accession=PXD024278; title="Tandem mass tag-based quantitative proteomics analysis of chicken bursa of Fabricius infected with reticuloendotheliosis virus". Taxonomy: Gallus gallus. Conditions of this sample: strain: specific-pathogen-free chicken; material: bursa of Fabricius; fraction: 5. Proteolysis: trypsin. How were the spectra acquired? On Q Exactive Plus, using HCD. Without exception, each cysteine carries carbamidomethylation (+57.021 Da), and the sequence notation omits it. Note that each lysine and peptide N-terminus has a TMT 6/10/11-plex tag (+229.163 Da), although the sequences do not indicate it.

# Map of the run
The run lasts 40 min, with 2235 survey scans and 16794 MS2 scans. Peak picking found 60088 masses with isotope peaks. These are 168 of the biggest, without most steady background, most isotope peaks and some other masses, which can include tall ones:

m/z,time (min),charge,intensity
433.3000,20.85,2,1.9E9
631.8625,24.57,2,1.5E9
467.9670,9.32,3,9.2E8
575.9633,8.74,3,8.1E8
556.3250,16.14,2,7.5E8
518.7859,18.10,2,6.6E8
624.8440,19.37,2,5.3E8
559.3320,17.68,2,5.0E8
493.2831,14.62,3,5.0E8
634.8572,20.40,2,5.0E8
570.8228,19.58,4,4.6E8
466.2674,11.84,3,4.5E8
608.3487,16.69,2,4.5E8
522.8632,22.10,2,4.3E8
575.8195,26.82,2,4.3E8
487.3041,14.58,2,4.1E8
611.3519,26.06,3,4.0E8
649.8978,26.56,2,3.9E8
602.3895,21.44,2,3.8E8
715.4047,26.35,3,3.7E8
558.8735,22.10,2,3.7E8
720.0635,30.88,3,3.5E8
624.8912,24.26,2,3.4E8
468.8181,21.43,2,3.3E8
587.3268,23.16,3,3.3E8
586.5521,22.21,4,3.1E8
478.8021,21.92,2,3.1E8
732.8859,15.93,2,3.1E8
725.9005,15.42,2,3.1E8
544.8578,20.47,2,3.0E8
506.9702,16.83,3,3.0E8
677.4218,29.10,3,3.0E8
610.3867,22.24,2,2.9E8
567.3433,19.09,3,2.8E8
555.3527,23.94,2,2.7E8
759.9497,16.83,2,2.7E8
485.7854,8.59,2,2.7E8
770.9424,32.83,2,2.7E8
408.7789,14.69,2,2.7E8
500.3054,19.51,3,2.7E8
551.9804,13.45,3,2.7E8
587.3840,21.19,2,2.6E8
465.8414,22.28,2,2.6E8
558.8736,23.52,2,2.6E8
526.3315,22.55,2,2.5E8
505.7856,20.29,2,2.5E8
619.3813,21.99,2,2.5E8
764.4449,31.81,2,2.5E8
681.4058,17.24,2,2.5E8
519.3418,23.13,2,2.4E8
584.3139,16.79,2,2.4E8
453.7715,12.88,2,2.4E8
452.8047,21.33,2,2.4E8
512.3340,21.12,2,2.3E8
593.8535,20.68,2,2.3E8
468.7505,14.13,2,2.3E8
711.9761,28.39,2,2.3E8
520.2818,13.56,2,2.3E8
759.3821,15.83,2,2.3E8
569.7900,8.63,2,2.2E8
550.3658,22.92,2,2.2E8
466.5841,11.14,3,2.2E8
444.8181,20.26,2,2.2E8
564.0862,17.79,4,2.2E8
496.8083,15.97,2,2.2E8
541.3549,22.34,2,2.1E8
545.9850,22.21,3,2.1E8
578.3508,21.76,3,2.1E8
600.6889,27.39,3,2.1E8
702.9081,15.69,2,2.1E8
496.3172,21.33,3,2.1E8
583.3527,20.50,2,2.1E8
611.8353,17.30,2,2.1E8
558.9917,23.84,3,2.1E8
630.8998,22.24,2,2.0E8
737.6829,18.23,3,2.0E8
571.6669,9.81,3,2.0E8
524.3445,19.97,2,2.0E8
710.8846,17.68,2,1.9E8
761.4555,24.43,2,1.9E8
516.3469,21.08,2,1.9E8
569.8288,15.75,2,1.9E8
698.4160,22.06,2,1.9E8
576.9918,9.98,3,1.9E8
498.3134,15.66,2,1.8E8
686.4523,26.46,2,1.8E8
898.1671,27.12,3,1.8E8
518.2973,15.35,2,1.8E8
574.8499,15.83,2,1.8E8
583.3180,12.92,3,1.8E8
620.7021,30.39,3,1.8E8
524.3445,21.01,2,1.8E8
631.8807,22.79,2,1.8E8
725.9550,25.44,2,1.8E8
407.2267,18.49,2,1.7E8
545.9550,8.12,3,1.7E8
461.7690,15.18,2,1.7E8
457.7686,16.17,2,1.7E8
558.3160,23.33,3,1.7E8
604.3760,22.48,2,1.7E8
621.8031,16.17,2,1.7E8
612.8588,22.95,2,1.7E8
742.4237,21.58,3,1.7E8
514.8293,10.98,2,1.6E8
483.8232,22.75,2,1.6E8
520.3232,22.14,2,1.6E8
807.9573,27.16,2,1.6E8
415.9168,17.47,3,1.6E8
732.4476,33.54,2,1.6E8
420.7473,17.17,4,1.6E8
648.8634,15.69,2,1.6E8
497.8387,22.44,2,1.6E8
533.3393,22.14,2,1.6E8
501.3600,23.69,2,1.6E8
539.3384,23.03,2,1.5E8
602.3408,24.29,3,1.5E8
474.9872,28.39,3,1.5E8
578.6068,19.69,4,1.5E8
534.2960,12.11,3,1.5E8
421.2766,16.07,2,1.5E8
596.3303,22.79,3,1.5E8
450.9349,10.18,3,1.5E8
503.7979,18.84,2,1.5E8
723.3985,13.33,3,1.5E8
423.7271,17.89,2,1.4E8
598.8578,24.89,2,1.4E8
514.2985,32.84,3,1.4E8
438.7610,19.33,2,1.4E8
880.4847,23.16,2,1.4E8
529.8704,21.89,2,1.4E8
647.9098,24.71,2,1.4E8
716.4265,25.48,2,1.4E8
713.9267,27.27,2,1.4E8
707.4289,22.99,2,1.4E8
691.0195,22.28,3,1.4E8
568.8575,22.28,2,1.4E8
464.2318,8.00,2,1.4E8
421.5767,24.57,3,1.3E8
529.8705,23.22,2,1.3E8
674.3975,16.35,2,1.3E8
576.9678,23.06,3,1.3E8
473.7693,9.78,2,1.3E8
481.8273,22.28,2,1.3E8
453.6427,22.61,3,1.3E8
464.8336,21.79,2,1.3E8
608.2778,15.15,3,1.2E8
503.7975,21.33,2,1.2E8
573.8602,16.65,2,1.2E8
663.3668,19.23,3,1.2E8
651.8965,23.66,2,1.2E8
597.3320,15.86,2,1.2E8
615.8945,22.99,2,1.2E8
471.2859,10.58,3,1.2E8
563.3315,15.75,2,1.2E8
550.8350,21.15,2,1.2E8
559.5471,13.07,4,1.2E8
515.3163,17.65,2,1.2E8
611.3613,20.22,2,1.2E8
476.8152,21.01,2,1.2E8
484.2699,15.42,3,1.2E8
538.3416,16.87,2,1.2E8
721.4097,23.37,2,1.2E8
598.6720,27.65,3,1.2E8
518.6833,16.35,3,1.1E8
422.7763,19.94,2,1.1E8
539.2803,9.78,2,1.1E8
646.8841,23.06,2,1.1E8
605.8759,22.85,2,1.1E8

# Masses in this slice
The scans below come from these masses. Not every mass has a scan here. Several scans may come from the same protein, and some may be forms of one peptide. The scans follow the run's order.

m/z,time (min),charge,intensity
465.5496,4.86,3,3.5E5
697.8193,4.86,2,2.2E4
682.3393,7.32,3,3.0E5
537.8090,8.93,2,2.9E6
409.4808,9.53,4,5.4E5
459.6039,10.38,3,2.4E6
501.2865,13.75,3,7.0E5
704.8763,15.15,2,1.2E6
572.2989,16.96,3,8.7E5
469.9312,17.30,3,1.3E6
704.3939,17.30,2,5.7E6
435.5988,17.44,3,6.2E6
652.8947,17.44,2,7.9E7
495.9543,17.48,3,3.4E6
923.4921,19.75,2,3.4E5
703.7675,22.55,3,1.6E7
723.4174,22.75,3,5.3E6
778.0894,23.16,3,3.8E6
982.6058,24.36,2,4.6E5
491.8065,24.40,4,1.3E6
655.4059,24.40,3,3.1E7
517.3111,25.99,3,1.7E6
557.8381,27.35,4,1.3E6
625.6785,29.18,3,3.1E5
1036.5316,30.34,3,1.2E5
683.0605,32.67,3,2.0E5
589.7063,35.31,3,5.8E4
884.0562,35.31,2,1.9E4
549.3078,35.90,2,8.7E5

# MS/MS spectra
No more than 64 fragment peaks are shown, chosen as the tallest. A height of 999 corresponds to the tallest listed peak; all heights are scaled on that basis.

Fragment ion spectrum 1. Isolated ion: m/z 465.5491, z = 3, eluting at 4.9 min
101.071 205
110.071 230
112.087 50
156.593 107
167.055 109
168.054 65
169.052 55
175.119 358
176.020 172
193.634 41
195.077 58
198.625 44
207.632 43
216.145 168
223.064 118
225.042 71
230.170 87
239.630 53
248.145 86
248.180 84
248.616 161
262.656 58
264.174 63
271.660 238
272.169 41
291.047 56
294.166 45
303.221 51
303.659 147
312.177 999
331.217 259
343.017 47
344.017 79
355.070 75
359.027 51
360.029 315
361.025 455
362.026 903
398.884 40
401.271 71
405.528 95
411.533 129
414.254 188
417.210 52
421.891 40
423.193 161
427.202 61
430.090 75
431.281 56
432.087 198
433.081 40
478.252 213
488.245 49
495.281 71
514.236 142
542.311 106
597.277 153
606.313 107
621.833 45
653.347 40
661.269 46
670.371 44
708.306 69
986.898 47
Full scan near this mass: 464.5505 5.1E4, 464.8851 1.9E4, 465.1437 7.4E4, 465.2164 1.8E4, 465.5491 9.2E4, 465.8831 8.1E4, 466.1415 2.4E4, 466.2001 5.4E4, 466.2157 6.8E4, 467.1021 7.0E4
Matched peaks: 175.12 is y1 +R, 312.18 is y2 +H, 156.59 is y2++, 427.20 is y3 +D, 514.24 is y4 +S, 661.27 is y5 +M[Oxidation], 331.22 is b1 +T, 478.25 is b2 +M[Oxidation], 606.31 is b3 +Q, 294.17 is y2-H2O, 248.62 is y4-H2O++, 597.28 is y5-CH4SO, 414.25 is b2-CH4SO, 542.31 is b3-CH4SO, 670.37 is b4-CH4SO, 303.22 is a1, 101.07 is immonium Q, 110.07 is immonium H, 112.09 is immonium R-NH3, 230.17 is intact tag
Proposed sequence: TM[Oxidation]QQM[Oxidation]SDHR (0.99)

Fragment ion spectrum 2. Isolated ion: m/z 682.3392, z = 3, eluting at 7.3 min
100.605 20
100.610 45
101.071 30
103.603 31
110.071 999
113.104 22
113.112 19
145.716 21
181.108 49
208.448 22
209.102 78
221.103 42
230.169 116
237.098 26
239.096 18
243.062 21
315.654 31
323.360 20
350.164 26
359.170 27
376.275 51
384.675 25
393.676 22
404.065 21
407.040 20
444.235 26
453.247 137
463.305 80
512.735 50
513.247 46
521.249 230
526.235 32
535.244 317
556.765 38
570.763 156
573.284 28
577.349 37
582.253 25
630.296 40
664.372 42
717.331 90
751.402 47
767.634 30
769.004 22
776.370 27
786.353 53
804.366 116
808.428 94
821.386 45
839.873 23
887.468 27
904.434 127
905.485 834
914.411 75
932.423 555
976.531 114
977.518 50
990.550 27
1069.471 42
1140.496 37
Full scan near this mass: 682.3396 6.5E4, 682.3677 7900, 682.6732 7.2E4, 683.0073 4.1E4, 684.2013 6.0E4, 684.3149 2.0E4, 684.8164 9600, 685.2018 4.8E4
Matched peaks: 376.28 is y1 +K, 463.31 is y2 +S, 577.35 is y3 +N, 664.37 is y4 +S, 751.40 is y5 +S, 808.43 is y6 +G, 905.49 is y7 +P, 453.25 is y7++, 976.53 is y8 +A, 573.28 is b5, 630.30 is b6 +G, 717.33 is b7 +S, 804.37 is b8 +S, 932.42 is b9 +Q, 1069.47 is b10 +H, 535.24 is b10++, 570.76 is b11++ +A, 887.47 is y7-H2O, 444.24 is y7-H2O++, 786.35 is b8-H2O, 914.41 is b9-H2O, 526.24 is b10-H2O++, 776.37 is a8, 904.43 is a9, 181.11 is internal HA-CO, 209.10 is internal HA, 101.07 is immonium Q, 110.07 is immonium H, 230.17 is intact tag
Proposed sequence: DGGGGGSSQHAPGSSNSK (0.99)

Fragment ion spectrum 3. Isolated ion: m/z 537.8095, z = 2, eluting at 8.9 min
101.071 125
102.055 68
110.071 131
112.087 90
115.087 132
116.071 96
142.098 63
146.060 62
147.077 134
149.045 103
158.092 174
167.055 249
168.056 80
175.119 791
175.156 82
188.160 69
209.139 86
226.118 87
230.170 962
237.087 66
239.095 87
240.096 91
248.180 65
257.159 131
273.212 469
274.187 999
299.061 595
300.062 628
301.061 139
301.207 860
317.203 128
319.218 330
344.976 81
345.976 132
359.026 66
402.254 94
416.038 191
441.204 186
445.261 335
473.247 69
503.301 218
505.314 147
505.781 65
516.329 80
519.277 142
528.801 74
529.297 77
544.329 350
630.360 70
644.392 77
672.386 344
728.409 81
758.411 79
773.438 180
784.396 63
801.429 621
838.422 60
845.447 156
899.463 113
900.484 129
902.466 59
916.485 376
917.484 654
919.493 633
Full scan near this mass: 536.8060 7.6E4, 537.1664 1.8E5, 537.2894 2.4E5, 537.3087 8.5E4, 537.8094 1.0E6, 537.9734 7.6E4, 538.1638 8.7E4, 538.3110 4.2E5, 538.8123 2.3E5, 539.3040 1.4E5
Matched peaks: 175.12 is y1 +R, 274.19 is y2 +V, 630.36 is y5 +VQE, 758.41 is y6 +Q, 317.20 is b1 +S, 445.26 is b2 +Q, 544.33 is b3 +V, 672.39 is b4 +Q, 801.43 is b5 +E, 158.09 is y1-NH3, 257.16 is y2-NH3, 784.40 is b5-NH3, 516.33 is a3, 644.39 is a4, 773.44 is a5, 528.80 is prec-H2O++, 529.30 is prec-NH3++, 101.07 is immonium Q, 102.06 is immonium E, 112.09 is immonium R-NH3, 230.17 is intact tag
Proposed sequence: SQVQEVR (0.99)

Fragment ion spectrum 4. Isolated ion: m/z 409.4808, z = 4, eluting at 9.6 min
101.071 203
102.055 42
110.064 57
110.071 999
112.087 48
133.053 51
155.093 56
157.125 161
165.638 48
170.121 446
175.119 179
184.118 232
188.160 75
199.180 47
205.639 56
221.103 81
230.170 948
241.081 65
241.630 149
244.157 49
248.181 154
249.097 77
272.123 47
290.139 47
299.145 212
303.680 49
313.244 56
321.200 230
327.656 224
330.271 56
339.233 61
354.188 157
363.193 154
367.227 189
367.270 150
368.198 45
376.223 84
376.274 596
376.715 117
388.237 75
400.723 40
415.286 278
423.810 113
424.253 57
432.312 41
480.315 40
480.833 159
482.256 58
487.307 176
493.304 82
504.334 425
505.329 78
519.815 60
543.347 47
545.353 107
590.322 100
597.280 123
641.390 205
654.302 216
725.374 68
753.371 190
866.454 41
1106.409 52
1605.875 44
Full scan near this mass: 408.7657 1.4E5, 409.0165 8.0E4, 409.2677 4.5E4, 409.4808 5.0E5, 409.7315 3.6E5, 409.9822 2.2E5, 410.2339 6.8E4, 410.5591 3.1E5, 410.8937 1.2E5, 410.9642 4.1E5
Matched peaks: 376.27 is y1 +K, 504.33 is y2 +Q, 641.39 is y3 +H, 321.20 is y3++, 519.82 is y7++, 367.23 is b1 +H, 184.12 is b1++, 482.26 is b2 +D, 241.63 is b2++, 597.28 is b3 +D, 299.15 is b3++, 654.30 is b4 +G, 327.66 is b4++, 753.37 is b5 +V, 866.45 is b6 +L, 487.31 is y2-NH3, 244.16 is y2-NH3++, 376.72 is y4-NH3++, 290.14 is b3-H2O++, 339.23 is a1, 725.37 is a5, 272.12 is internal DGV, 101.07 is immonium Q, 110.07 is immonium H, 230.17 is intact tag
Proposed sequence: HDDGVLQHQK (0.99)

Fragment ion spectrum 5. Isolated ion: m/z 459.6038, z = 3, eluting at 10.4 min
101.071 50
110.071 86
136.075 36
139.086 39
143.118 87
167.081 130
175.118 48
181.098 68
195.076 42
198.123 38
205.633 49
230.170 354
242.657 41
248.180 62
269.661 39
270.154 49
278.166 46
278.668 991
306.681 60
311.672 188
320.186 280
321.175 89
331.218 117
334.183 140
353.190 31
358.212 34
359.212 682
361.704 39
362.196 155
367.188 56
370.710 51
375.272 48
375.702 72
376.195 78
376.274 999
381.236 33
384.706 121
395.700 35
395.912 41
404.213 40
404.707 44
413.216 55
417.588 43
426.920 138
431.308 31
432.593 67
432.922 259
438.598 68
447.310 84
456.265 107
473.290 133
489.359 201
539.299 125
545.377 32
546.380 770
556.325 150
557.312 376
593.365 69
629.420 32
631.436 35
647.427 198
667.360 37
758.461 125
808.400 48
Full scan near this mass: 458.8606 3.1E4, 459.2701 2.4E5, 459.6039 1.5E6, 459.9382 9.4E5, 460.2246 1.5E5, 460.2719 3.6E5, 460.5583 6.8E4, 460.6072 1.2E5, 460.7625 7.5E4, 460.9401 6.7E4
Matched peaks: nothing assigned
Proposed sequence: no reliable match

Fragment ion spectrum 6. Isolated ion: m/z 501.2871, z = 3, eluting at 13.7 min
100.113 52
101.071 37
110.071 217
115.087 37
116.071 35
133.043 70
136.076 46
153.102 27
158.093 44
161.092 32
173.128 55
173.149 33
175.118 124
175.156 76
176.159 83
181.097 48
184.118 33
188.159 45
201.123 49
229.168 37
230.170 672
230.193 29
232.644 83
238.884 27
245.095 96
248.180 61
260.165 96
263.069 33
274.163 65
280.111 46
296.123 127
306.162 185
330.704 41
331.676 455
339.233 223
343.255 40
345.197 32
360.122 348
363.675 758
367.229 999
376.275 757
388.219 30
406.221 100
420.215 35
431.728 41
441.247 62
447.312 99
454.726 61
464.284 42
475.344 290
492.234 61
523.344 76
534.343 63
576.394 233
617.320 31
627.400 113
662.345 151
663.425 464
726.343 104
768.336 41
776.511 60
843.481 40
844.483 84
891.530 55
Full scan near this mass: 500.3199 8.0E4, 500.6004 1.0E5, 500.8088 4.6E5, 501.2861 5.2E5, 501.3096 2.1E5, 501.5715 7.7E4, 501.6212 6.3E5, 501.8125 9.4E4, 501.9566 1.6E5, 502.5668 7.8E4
Matched peaks: 376.28 is y1 +K, 475.34 is y2 +V, 576.39 is y3 +T, 663.43 is y4 +S, 776.51 is y5 +L, 891.53 is y6 +D, 367.23 is b1 +H, 184.12 is b1++, 464.28 is b2 +P, 232.64 is b2++, 306.16 is b3++ +M[Oxidation], 726.34 is b4 +D, 363.68 is b4++, 420.22 is b5++ +L, 662.35 is b4-CH4SO, 454.73 is b6-H2O++, 339.23 is a1, 173.13 is internal LS-CO, 201.12 is internal LS, 245.10 is internal PM[Oxidation], 263.07 is internal M[Oxidation]D, 360.12 is internal PM[Oxidation]D, 110.07 is immonium H, 230.17 is intact tag
Proposed sequence: HPM[Oxidation]DLSTVK (0.99)

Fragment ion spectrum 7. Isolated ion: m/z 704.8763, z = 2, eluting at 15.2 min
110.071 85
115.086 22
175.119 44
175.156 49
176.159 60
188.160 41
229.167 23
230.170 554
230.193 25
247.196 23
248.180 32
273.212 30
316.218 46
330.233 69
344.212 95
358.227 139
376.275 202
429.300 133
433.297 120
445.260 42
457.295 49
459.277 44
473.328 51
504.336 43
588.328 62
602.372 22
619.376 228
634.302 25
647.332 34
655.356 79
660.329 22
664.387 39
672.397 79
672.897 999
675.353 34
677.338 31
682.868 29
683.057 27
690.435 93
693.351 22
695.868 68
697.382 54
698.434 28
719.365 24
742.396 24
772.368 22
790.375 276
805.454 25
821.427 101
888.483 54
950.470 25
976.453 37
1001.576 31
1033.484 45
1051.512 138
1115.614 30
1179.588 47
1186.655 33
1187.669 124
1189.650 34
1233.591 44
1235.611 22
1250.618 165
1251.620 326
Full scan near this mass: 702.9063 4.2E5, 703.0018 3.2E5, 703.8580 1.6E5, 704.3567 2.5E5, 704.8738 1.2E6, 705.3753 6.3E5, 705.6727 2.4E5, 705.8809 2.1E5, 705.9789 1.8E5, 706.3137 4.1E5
Matched peaks: 376.28 is y1 +K, 433.30 is y2 +G, 619.38 is y3 +W, 821.43 is y5 +SD, 950.47 is y6 +E, 1051.51 is y7 +T, 358.23 is b1 +Q, 459.28 is b2 +T, 588.33 is b3 +E, 675.35 is b4 +S, 790.38 is b5 +D, 976.45 is b6 +W, 1033.48 is b7 +G, 772.37 is b5-H2O, 330.23 is a1, 695.87 is prec-H2O++, 230.17 is intact tag
Proposed sequence: QTESDWGK (0.99)

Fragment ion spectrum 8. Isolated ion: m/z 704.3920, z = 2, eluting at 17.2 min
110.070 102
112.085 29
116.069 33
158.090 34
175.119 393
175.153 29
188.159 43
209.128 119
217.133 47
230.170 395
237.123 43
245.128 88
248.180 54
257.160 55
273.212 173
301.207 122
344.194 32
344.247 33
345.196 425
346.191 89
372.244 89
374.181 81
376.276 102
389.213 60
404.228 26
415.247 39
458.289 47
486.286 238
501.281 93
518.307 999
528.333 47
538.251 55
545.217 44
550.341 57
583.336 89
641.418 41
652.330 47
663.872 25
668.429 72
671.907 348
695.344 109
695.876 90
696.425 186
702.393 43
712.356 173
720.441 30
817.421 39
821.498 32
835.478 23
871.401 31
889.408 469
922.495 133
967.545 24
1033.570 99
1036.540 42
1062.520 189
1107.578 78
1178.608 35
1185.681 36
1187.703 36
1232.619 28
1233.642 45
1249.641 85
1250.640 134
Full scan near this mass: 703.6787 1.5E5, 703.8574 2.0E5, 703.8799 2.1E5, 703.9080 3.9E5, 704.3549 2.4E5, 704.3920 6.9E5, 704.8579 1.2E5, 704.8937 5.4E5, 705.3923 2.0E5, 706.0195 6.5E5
Matched peaks: 175.12 is y1 +R, 389.21 is y3 +VD, 712.36 is y6 +PPE, 922.50 is y8 +PI, 1036.54 is y9 +N, 1107.58 is y10 +A, 301.21 is b1 +A, 372.24 is b2 +A, 486.29 is b3 +N, 583.34 is b4 +P, 696.43 is b5 +I, 158.09 is y1-NH3, 273.21 is a1, 344.25 is a2, 458.29 is a3, 668.43 is a5, 695.88 is prec-NH3++, 538.25 is internal PPEVD, 112.09 is immonium R-NH3, 230.17 is intact tag
Proposed sequence: AANPIPPEVDR (0.99)

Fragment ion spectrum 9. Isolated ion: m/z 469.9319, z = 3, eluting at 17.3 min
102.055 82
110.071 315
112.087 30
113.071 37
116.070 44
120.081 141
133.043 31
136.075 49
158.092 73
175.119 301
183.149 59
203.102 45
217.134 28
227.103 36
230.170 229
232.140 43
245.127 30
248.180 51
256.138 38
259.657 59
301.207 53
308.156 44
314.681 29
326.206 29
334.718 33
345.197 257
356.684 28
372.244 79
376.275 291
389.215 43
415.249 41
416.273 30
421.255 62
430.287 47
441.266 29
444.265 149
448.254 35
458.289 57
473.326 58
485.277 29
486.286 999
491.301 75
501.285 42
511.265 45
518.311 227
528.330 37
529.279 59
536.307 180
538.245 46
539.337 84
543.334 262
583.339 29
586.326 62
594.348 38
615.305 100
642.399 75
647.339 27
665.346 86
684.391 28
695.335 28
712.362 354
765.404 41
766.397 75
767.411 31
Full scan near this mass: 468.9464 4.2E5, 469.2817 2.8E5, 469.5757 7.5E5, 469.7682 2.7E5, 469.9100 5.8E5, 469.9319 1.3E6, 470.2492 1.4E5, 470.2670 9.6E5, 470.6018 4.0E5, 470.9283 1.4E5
Same neutral mass as scan 8, at another charge and at about the same time. The peaks in common include that scan's b1, b2, b3, b4, y1, y3 and y6.
Matched peaks: 175.12 is y1 +R, 389.22 is y3 +VD, 615.31 is y5 +PE, 308.16 is y5++, 712.36 is y6 +P, 356.68 is y6++, 301.21 is b1 +A, 372.24 is b2 +A, 486.29 is b3 +N, 583.34 is b4 +P, 158.09 is y1-NH3, 695.34 is y6-NH3, 458.29 is a3, 102.06 is immonium E, 112.09 is immonium R-NH3, 230.17 is intact tag
Proposed sequence: AANPIPPEVDR (0.99)

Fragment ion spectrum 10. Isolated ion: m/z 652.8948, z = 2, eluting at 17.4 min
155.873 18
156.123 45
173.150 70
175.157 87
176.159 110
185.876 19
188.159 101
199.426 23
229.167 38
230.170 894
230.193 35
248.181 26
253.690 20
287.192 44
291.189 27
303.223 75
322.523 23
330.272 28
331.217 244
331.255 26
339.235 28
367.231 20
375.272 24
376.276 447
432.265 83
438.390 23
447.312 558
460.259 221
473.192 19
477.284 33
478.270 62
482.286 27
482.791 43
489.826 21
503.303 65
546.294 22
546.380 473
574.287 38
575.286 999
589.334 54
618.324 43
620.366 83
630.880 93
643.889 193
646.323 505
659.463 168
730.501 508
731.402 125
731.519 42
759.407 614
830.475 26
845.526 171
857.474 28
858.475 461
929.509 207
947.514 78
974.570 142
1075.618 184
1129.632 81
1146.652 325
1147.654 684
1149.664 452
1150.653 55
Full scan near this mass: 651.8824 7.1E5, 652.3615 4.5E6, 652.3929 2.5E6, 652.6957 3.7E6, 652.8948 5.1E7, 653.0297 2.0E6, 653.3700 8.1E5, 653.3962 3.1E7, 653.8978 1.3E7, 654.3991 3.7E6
Matched peaks: 376.28 is y1 +K, 447.31 is y2 +A, 546.38 is y3 +V, 659.46 is y4 +I, 730.50 is y5 +A, 845.53 is y6 +D, 974.57 is y7 +E, 331.22 is b1 +T, 460.26 is b2 +E, 575.29 is b3 +D, 646.32 is b4 +A, 759.41 is b5 +I, 858.48 is b6 +V, 929.51 is b7 +A, 303.22 is a1, 432.27 is a2, 618.32 is a4, 830.48 is a6, 643.89 is prec-H2O++, 230.17 is intact tag
Proposed sequence: TEDAIVAK (0.99)

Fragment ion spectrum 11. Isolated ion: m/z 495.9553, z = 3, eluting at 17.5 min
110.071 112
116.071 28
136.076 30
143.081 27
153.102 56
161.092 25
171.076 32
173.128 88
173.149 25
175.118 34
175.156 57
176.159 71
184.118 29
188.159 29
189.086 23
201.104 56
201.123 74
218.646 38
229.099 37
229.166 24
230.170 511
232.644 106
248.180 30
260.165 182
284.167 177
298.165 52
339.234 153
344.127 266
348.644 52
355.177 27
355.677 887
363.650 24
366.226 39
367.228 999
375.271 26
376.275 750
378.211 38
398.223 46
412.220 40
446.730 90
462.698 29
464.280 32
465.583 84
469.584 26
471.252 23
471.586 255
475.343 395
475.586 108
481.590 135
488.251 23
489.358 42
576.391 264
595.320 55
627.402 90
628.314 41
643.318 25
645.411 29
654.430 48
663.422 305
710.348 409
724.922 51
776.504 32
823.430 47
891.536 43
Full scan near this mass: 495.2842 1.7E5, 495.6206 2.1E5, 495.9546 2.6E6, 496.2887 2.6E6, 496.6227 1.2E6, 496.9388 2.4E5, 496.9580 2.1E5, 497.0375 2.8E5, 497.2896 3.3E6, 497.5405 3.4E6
Relative to scan 6, the neutral mass is about 16.00 Da lighter. The peaks in common include scan 6's b2, b2++, y1, y2, y3, y4, y5 and y6. Moved by the same mass, divided by the ion's charge: scan 6's b3++ to 298.17, b4 to 710.35, b4++ to 355.68, b5++ to 412.22.
Matched peaks: 376.28 is y1 +K, 475.34 is y2 +V, 576.39 is y3 +T, 663.42 is y4 +S, 776.50 is y5 +L, 891.54 is y6 +D, 367.23 is b1 +H, 184.12 is b1++, 464.28 is b2 +P, 232.64 is b2++, 595.32 is b3 +M, 298.17 is b3++, 710.35 is b4 +D, 355.68 is b4++, 823.43 is b5 +L, 412.22 is b5++, 645.41 is y4-H2O, 446.73 is b6-H2O++, 339.23 is a1, 161.09 is internal ST-CO, 171.08 is internal ST-H2O, 173.13 is internal LS-CO, 189.09 is internal ST, 201.10 is internal PM-CO, 201.12 is internal LS, 229.10 is internal PM, 344.13 is internal PMD, 110.07 is immonium H, 230.17 is intact tag
Proposed sequence: HPMDLSTVK (0.99)

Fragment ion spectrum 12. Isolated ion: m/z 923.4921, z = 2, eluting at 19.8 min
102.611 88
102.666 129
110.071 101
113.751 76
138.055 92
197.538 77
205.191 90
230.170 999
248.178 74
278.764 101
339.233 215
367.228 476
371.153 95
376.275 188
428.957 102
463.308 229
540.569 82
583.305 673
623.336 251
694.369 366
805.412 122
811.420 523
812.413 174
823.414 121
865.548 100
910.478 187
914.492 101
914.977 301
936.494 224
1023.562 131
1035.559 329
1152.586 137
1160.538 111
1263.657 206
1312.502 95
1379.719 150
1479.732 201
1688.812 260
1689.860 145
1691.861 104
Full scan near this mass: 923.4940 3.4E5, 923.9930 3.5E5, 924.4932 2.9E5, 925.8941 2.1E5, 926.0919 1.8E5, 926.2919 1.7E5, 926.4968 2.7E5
Matched peaks: 376.28 is y1 +K, 463.31 is y2 +S, 623.34 is y3 +C, 694.37 is y4 +A, 823.41 is y5 +E, 936.49 is y6 +L, 1035.56 is y7 +V, 1263.66 is y9 +ID, 1479.73 is y11 +TD, 367.23 is b1 +H, 583.31 is b3 +TD, 811.42 is b5 +ID, 910.48 is b6 +V, 1023.56 is b7 +L, 805.41 is y5-H2O, 339.23 is a1, 914.49 is prec-H2O++, 914.98 is prec-NH3++, 110.07 is immonium H, 230.17 is intact tag
Proposed sequence: HTDIDVLEACSK (0.99)

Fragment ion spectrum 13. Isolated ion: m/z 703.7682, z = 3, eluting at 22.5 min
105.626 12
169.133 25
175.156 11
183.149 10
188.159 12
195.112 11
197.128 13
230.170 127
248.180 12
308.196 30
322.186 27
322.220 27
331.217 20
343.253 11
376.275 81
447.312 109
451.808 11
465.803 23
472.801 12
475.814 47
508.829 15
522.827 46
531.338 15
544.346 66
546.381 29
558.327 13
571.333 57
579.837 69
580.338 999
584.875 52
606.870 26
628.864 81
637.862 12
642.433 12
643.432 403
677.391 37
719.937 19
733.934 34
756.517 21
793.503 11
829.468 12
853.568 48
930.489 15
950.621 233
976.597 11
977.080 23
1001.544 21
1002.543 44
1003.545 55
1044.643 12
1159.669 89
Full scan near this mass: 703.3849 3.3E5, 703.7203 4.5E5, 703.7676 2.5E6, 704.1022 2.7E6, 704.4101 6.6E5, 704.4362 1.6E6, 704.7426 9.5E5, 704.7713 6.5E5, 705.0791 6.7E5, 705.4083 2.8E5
Matched peaks: 376.28 is y1 +K, 447.31 is y2 +A, 546.38 is y3 +V, 643.43 is y4 +P, 322.22 is y4++, 756.52 is y5 +I, 853.57 is y6 +P, 950.62 is y7 +P, 475.81 is y7++, 331.22 is b1 +T, 465.80 is b4++ +LKE, 1044.64 is b5 +N, 522.83 is b5++, 1159.67 is b6 +D, 580.34 is b6++, 628.86 is b7++ +P, 677.39 is b8++ +P, 733.93 is b9++ +I, 571.33 is b6-H2O++, 169.13 is internal PV-CO, 195.11 is internal PP, 197.13 is internal PV, 308.20 is internal PPI, 230.17 is intact tag
Proposed sequence: TLKENDPPIPVAK (0.99)

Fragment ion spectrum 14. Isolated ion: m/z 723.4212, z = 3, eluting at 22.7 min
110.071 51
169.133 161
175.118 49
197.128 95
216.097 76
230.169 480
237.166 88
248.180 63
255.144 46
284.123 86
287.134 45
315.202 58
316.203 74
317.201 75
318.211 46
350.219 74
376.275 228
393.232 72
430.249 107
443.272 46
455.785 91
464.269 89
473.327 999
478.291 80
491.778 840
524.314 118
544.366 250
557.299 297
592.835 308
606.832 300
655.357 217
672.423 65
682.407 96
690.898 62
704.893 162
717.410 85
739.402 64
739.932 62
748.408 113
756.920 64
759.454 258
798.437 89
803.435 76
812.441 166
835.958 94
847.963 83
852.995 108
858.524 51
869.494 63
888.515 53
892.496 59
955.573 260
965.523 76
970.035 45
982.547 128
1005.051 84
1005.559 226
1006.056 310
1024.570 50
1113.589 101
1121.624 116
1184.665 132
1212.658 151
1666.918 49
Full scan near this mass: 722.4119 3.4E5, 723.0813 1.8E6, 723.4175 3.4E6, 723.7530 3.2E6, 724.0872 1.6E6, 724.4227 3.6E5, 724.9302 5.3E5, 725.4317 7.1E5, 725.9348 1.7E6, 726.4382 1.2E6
Matched peaks: 376.28 is y1 +K, 473.33 is y2 +P, 237.17 is y2++, 544.37 is y3 +A, 672.42 is y4 +Q, 759.45 is y5 +S, 858.52 is y6 +V, 955.57 is y7 +P, 478.29 is y7++, 869.49 is y14++, 430.25 is b2 +AE, 350.22 is b4++ +LR, 982.55 is b7 +PAD, 491.78 is b7++, 1113.59 is b8 +M, 557.30 is b8++, 1212.66 is b9 +V, 606.83 is b9++, 655.36 is b10++ +P, 704.89 is b11++ +V, 748.41 is b12++ +S, 812.44 is b13++ +Q, 847.96 is b14++ +A, 682.41 is b4-NH3, 965.52 is b7-NH3, 739.40 is b12-H2O++, 803.44 is b13-H2O++, 1184.67 is a9, 717.41 is prec-NH3+++, 169.13 is internal VP-CO, 197.13 is internal VP, 216.10 is internal SQ, 284.12 is internal PAD, 287.13 is internal SQA, 230.17 is intact tag
Proposed sequence: AELRPADMVPVSQAPK picked at isotope +1 (0.90)

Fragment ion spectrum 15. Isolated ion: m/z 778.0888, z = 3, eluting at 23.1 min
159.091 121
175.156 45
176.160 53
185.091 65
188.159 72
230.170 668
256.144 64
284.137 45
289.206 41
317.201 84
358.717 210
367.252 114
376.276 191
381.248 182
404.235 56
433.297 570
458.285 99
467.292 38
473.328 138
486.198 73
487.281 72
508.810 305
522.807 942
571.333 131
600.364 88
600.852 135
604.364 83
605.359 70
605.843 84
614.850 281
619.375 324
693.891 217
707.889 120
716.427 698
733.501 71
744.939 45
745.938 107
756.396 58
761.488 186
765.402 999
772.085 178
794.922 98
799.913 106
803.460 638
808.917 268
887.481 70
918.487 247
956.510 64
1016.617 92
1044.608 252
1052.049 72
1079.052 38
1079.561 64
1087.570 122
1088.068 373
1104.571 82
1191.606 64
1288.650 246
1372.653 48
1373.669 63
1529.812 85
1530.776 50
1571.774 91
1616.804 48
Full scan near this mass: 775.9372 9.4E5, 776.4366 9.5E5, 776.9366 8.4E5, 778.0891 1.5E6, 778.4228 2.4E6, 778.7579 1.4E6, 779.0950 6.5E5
Matched peaks: 376.28 is y1 +K, 433.30 is y2 +G, 619.38 is y3 +W, 716.43 is y4 +P, 358.72 is y4++, 803.46 is y5 +S, 918.49 is y6 +D, 1104.57 is y7 +W, 1191.61 is y8 +S, 1288.65 is y9 +P, 1571.77 is y12 +PGE, 317.20 is b1 +S, 404.24 is b2 +S, 761.49 is b3 +K, 381.25 is b3++, 458.29 is b5++ +PG, 1044.61 is b6 +E, 522.81 is b6++, 571.33 is b7++ +P, 614.85 is b8++ +S, 707.89 is b9++ +W, 765.40 is b10++ +D, 808.92 is b11++ +S, 956.51 is y13-NH3++, 605.84 is b8-H2O++, 756.40 is b10-H2O++, 799.91 is b11-H2O++, 289.21 is a1, 733.50 is a3, 1016.62 is a6, 772.09 is prec-H2O+++, 185.09 is internal PS, 256.14 is internal PW-CO, 284.14 is internal PW, 486.20 is internal PSWD, 159.09 is immonium W, 230.17 is intact tag
Proposed sequence: SSKPGEPSWDSPWGK (0.99)

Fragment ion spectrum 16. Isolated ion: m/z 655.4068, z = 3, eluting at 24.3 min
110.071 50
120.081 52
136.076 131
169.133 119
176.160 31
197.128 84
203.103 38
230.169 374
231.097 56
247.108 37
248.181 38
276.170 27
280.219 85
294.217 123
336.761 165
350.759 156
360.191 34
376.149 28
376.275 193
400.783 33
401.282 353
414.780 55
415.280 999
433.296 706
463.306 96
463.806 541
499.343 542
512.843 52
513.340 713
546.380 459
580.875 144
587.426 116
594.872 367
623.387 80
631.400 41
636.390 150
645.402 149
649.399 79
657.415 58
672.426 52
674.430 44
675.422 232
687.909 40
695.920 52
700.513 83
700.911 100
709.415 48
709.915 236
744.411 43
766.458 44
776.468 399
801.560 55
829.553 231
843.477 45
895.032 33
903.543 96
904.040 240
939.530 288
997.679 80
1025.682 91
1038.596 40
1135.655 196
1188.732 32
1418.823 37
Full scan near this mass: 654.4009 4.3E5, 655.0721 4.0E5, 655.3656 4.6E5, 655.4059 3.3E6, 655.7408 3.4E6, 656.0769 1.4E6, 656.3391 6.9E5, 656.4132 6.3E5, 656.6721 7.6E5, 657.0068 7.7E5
Matched peaks: 376.28 is y1 +K, 433.30 is y2 +G, 546.38 is y3 +L, 675.42 is y4 +E, 776.47 is y5 +T, 939.53 is y6 +Y, 1038.60 is y7 +V, 1135.66 is y8 +P, 587.43 is b1 +K, 294.22 is b1++, 700.51 is b2 +L, 350.76 is b2++, 829.55 is b3 +E, 415.28 is b3++, 463.81 is b4++ +P, 1025.68 is b5 +V, 513.34 is b5++, 1188.73 is b6 +Y, 594.87 is b6++, 1418.82 is b8 +TE, 709.92 is b8++, 766.46 is b9++ +L, 657.42 is y4-H2O, 636.39 is b7-H2O++, 700.91 is b8-H2O++, 801.56 is a3, 997.68 is a5, 649.40 is prec-H2O+++, 169.13 is internal PV-CO, 197.13 is internal PV, 203.10 is internal TE-CO, 231.10 is internal TE, 360.19 is internal PVY, 136.08 is immonium Y, 230.17 is intact tag
Proposed sequence: KLEPVYTELGK (0.99)

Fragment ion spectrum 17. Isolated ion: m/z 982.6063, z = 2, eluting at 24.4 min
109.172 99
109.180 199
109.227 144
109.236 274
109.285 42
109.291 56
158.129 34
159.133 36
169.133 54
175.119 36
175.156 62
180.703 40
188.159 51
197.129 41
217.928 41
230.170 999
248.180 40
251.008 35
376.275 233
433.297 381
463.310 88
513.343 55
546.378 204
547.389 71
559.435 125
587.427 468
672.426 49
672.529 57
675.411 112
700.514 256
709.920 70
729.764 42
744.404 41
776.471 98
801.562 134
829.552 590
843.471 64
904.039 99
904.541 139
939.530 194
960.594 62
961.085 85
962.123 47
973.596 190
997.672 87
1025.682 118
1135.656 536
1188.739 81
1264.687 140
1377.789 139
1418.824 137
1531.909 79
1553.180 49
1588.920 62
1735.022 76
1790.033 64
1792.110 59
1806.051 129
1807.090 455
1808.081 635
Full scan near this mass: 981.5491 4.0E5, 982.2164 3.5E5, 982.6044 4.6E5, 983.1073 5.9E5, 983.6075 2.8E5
The same neutral mass as scan 16, at another charge and at about the same time. The peaks in common include that scan's b8++, y1, y2, y3, y4, y5, y6 and y8.
Matched peaks: 376.28 is y1 +K, 433.30 is y2 +G, 546.38 is y3 +L, 675.41 is y4 +E, 776.47 is y5 +T, 939.53 is y6 +Y, 1135.66 is y8 +PV, 1264.69 is y9 +E, 1377.79 is y10 +L, 587.43 is b1 +K, 700.51 is b2 +L, 829.55 is b3 +E, 1025.68 is b5 +PV, 513.34 is b5++, 1188.74 is b6 +Y, 1418.82 is b8 +TE, 709.92 is b8++, 1531.91 is b9 +L, 1588.92 is b10 +G, 559.44 is a1, 672.53 is a2, 801.56 is a3, 973.60 is prec-H2O++, 169.13 is internal PV-CO, 197.13 is internal PV, 230.17 is intact tag
Proposed sequence: KLEPVYTELGK (0.99)

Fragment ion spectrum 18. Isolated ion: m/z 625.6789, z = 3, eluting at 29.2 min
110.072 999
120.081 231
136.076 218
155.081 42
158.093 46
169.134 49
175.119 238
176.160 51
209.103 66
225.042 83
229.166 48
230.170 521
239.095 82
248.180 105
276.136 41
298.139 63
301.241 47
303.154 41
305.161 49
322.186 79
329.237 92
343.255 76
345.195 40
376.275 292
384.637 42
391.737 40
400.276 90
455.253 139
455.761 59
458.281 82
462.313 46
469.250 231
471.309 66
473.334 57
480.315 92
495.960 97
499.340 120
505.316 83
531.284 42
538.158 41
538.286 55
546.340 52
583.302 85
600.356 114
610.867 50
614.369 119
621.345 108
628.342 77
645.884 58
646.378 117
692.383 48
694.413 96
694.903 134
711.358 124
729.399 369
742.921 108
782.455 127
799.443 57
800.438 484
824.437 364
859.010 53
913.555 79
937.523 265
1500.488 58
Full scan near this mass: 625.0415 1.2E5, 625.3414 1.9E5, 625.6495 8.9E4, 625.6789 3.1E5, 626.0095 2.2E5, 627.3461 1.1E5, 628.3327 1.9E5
Matched peaks: 175.12 is y1 +R, 322.19 is y2 +F, 583.30 is y4 +FN, 711.36 is y5 +Q, 824.44 is y6 +L, 937.52 is y7 +L, 329.24 is b1 +V, 400.28 is b2 +A, 499.34 is b3 +V, 614.37 is b4 +N[Deamidated], 729.40 is b5 +D, 800.44 is b6 +A, 469.25 is b7++ +H, 158.09 is y1-NH3, 305.16 is y2-NH3, 301.24 is a1, 209.10 is internal AH, 276.14 is internal QF, 110.07 is immonium H, 120.08 is immonium F, 230.17 is intact tag
Proposed sequence: VAVN[Deamidated]DAHLLQFNFR picked at isotope +1 (0.90)

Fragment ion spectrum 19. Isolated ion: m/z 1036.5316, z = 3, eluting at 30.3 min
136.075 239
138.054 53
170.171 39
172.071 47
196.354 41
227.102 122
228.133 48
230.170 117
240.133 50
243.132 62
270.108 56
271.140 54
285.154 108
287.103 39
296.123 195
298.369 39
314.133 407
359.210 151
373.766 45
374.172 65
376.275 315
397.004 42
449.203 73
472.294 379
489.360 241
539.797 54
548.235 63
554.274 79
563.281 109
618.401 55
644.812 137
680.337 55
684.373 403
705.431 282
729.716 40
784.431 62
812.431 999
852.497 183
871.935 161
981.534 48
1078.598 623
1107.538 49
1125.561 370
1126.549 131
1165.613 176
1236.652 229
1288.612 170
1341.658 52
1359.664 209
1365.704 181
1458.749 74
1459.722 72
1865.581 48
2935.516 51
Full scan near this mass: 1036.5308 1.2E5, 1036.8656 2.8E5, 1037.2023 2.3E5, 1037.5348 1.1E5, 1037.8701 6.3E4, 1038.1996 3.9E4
Matched peaks: 376.28 is y1 +K, 489.36 is y2 +I, 618.40 is y3 +E, 705.43 is y4 +S, 852.50 is y5 +F, 981.53 is y6 +E, 1078.60 is y7 +P, 539.80 is y7++, 1165.61 is y8 +S, 1236.65 is y9 +A, 1365.70 is y10 +E, 359.21 is b1 +E, 472.29 is b2 +L, 684.37 is b4 +PD, 812.43 is b5 +Q, 1125.56 is b8 +PTD, 1288.61 is b9 +Y, 1359.66 is b10 +A, 1458.75 is b11 +V, 1107.54 is b8-H2O, 1341.66 is b10-H2O, 784.43 is a5, 172.07 is internal GN, 227.10 is internal PE, 228.13 is internal NL, 243.13 is internal LE, 271.14 is internal VGN, 285.15 is internal GNL, 296.12 is internal PTD-H2O, 314.13 is internal PTD, 374.17 is internal PEF, 449.20 is internal DYAV, 548.24 is internal PTDYA, 136.08 is immonium Y, 230.17 is intact tag
Proposed sequence: ELPDQPTDYAVGNLEASPEFSEIK (0.99)

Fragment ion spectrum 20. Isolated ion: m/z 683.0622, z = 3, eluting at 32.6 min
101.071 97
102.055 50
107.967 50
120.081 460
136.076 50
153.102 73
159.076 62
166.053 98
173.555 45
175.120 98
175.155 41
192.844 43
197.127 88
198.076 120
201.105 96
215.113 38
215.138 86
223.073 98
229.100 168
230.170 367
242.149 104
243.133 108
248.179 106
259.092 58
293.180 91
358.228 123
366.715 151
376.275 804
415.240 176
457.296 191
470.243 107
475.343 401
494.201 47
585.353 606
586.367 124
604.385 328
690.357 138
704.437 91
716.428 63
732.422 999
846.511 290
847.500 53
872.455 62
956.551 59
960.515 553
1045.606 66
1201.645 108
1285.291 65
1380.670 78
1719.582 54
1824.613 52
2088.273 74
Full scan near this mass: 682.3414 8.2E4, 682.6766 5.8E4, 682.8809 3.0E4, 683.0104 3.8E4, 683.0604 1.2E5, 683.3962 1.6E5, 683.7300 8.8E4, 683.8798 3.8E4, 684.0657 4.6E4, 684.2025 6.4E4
Matched peaks: 376.28 is y1 +K, 475.34 is y2 +V, 604.39 is y3 +E, 846.51 is y5 +LE, 358.23 is b1 +Q, 457.30 is b2 +V, 585.35 is b3 +Q, 732.42 is b4 +F, 960.52 is b6 +PM, 956.55 is y6-H2O, 201.11 is internal PM-CO, 215.14 is internal LE-CO, 229.10 is internal PM, 242.15 is internal IQ, 243.13 is internal LE, 259.09 is internal EE, 470.24 is internal PMIQ, 101.07 is immonium Q, 102.06 is immonium E, 120.08 is immonium F, 230.17 is intact tag
Proposed sequence: QVQFPMIQLEEVK (0.99)

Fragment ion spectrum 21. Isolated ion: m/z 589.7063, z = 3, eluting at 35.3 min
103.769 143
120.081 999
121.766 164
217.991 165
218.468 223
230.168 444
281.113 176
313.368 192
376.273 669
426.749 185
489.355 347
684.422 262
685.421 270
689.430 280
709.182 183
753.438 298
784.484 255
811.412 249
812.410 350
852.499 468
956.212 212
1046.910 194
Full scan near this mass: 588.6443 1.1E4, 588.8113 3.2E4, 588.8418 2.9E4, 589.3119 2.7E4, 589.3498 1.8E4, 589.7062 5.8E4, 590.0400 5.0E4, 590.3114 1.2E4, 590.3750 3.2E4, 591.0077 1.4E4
Matched peaks: 376.27 is y1 +K, 489.36 is y2 +I, 689.43 is y4 +EA, 753.44 is b5, 852.50 is b6 +V, 230.17 is intact tag
Proposed sequence: SLPPEVILEAIK (0.90)

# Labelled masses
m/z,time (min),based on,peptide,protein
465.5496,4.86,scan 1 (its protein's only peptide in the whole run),TM[Oxidation]QQM[Oxidation]SDHR,Dimethylarginine dimethylaminohydrolase 1 (F1NKG5) (rests on one peptide)
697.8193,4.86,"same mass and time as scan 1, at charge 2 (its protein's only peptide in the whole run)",TM[Oxidation]QQM[Oxidation]SDHR,Dimethylarginine dimethylaminohydrolase 1 (F1NKG5) (rests on one peptide)
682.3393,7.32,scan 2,DGGGGGSSQHAPGSSNSK,CDK12
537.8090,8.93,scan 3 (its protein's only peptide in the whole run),SQVQEVR,DIABLO (rests on one peptide)
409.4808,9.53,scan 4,HDDGVLQHQK,QRSL1
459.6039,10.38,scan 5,not assigned,-
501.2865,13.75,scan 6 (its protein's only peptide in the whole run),HPM[Oxidation]DLSTVK,BRD3 (rests on one peptide)
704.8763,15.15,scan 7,QTESDWGK,CDK12
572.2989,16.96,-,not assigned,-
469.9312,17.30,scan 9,AANPIPPEVDR,PPA1
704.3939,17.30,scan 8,AANPIPPEVDR,PPA1
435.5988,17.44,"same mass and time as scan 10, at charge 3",TEDAIVAK,PDIA4
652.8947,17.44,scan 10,TEDAIVAK,PDIA4
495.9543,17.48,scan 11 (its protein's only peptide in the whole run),HPMDLSTVK,BRD3 (rests on one peptide)
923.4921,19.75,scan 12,HTDIDVLEACSK,STAG2
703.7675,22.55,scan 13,TLKENDPPIPVAK,PDIA4
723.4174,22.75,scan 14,AELRPADMVPVSQAPK picked at isotope +1,Coronin (Q5ZLL2)
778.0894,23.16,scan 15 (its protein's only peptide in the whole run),SSKPGEPSWDSPWGK,CARS1 (rests on one peptide)
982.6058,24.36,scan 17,KLEPVYTELGK,PDIA4
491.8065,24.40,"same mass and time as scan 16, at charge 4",KLEPVYTELGK,PDIA4
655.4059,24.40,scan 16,KLEPVYTELGK,PDIA4
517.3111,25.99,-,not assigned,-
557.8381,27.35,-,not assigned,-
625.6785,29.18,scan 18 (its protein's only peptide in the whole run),VAVN[Deamidated]DAHLLQFNFR picked at isotope +1,Galectin (Q8QGD9) (rests on one peptide)
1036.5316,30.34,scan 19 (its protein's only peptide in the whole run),ELPDQPTDYAVGNLEASPEFSEIK,SAFB2 (rests on one peptide)
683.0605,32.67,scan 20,QVQFPMIQLEEVK,QRSL1
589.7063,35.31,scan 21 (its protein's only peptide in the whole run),SLPPEVILEAIK,MSLN (rests on one peptide)
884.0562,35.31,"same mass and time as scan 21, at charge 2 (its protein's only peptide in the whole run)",SLPPEVILEAIK,MSLN (rests on one peptide)
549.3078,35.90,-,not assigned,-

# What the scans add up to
- Scans 2 and 7: 2 peptides of Cyclin-dependent kinase 12 (CDK12, E1BUG0). These scans cover residues 12-29 and 714-721 of its 1478 residues.
- Scans 4 and 20: 2 peptides of Glutamyl-tRNA(Gln) amidotransferase subunit A, mitochondrial (QRSL1, A0A8V0YK32). These scans cover residues 538-550 and 552-561 of its 566 residues.
- Scans 10, 13, 16 and 17: 3 peptides of Protein disulfide-isomerase A4 (PDIA4, A0A8V0XTG7). These scans cover residues 103-115, 152-159 and 557-567 of its 642 residues.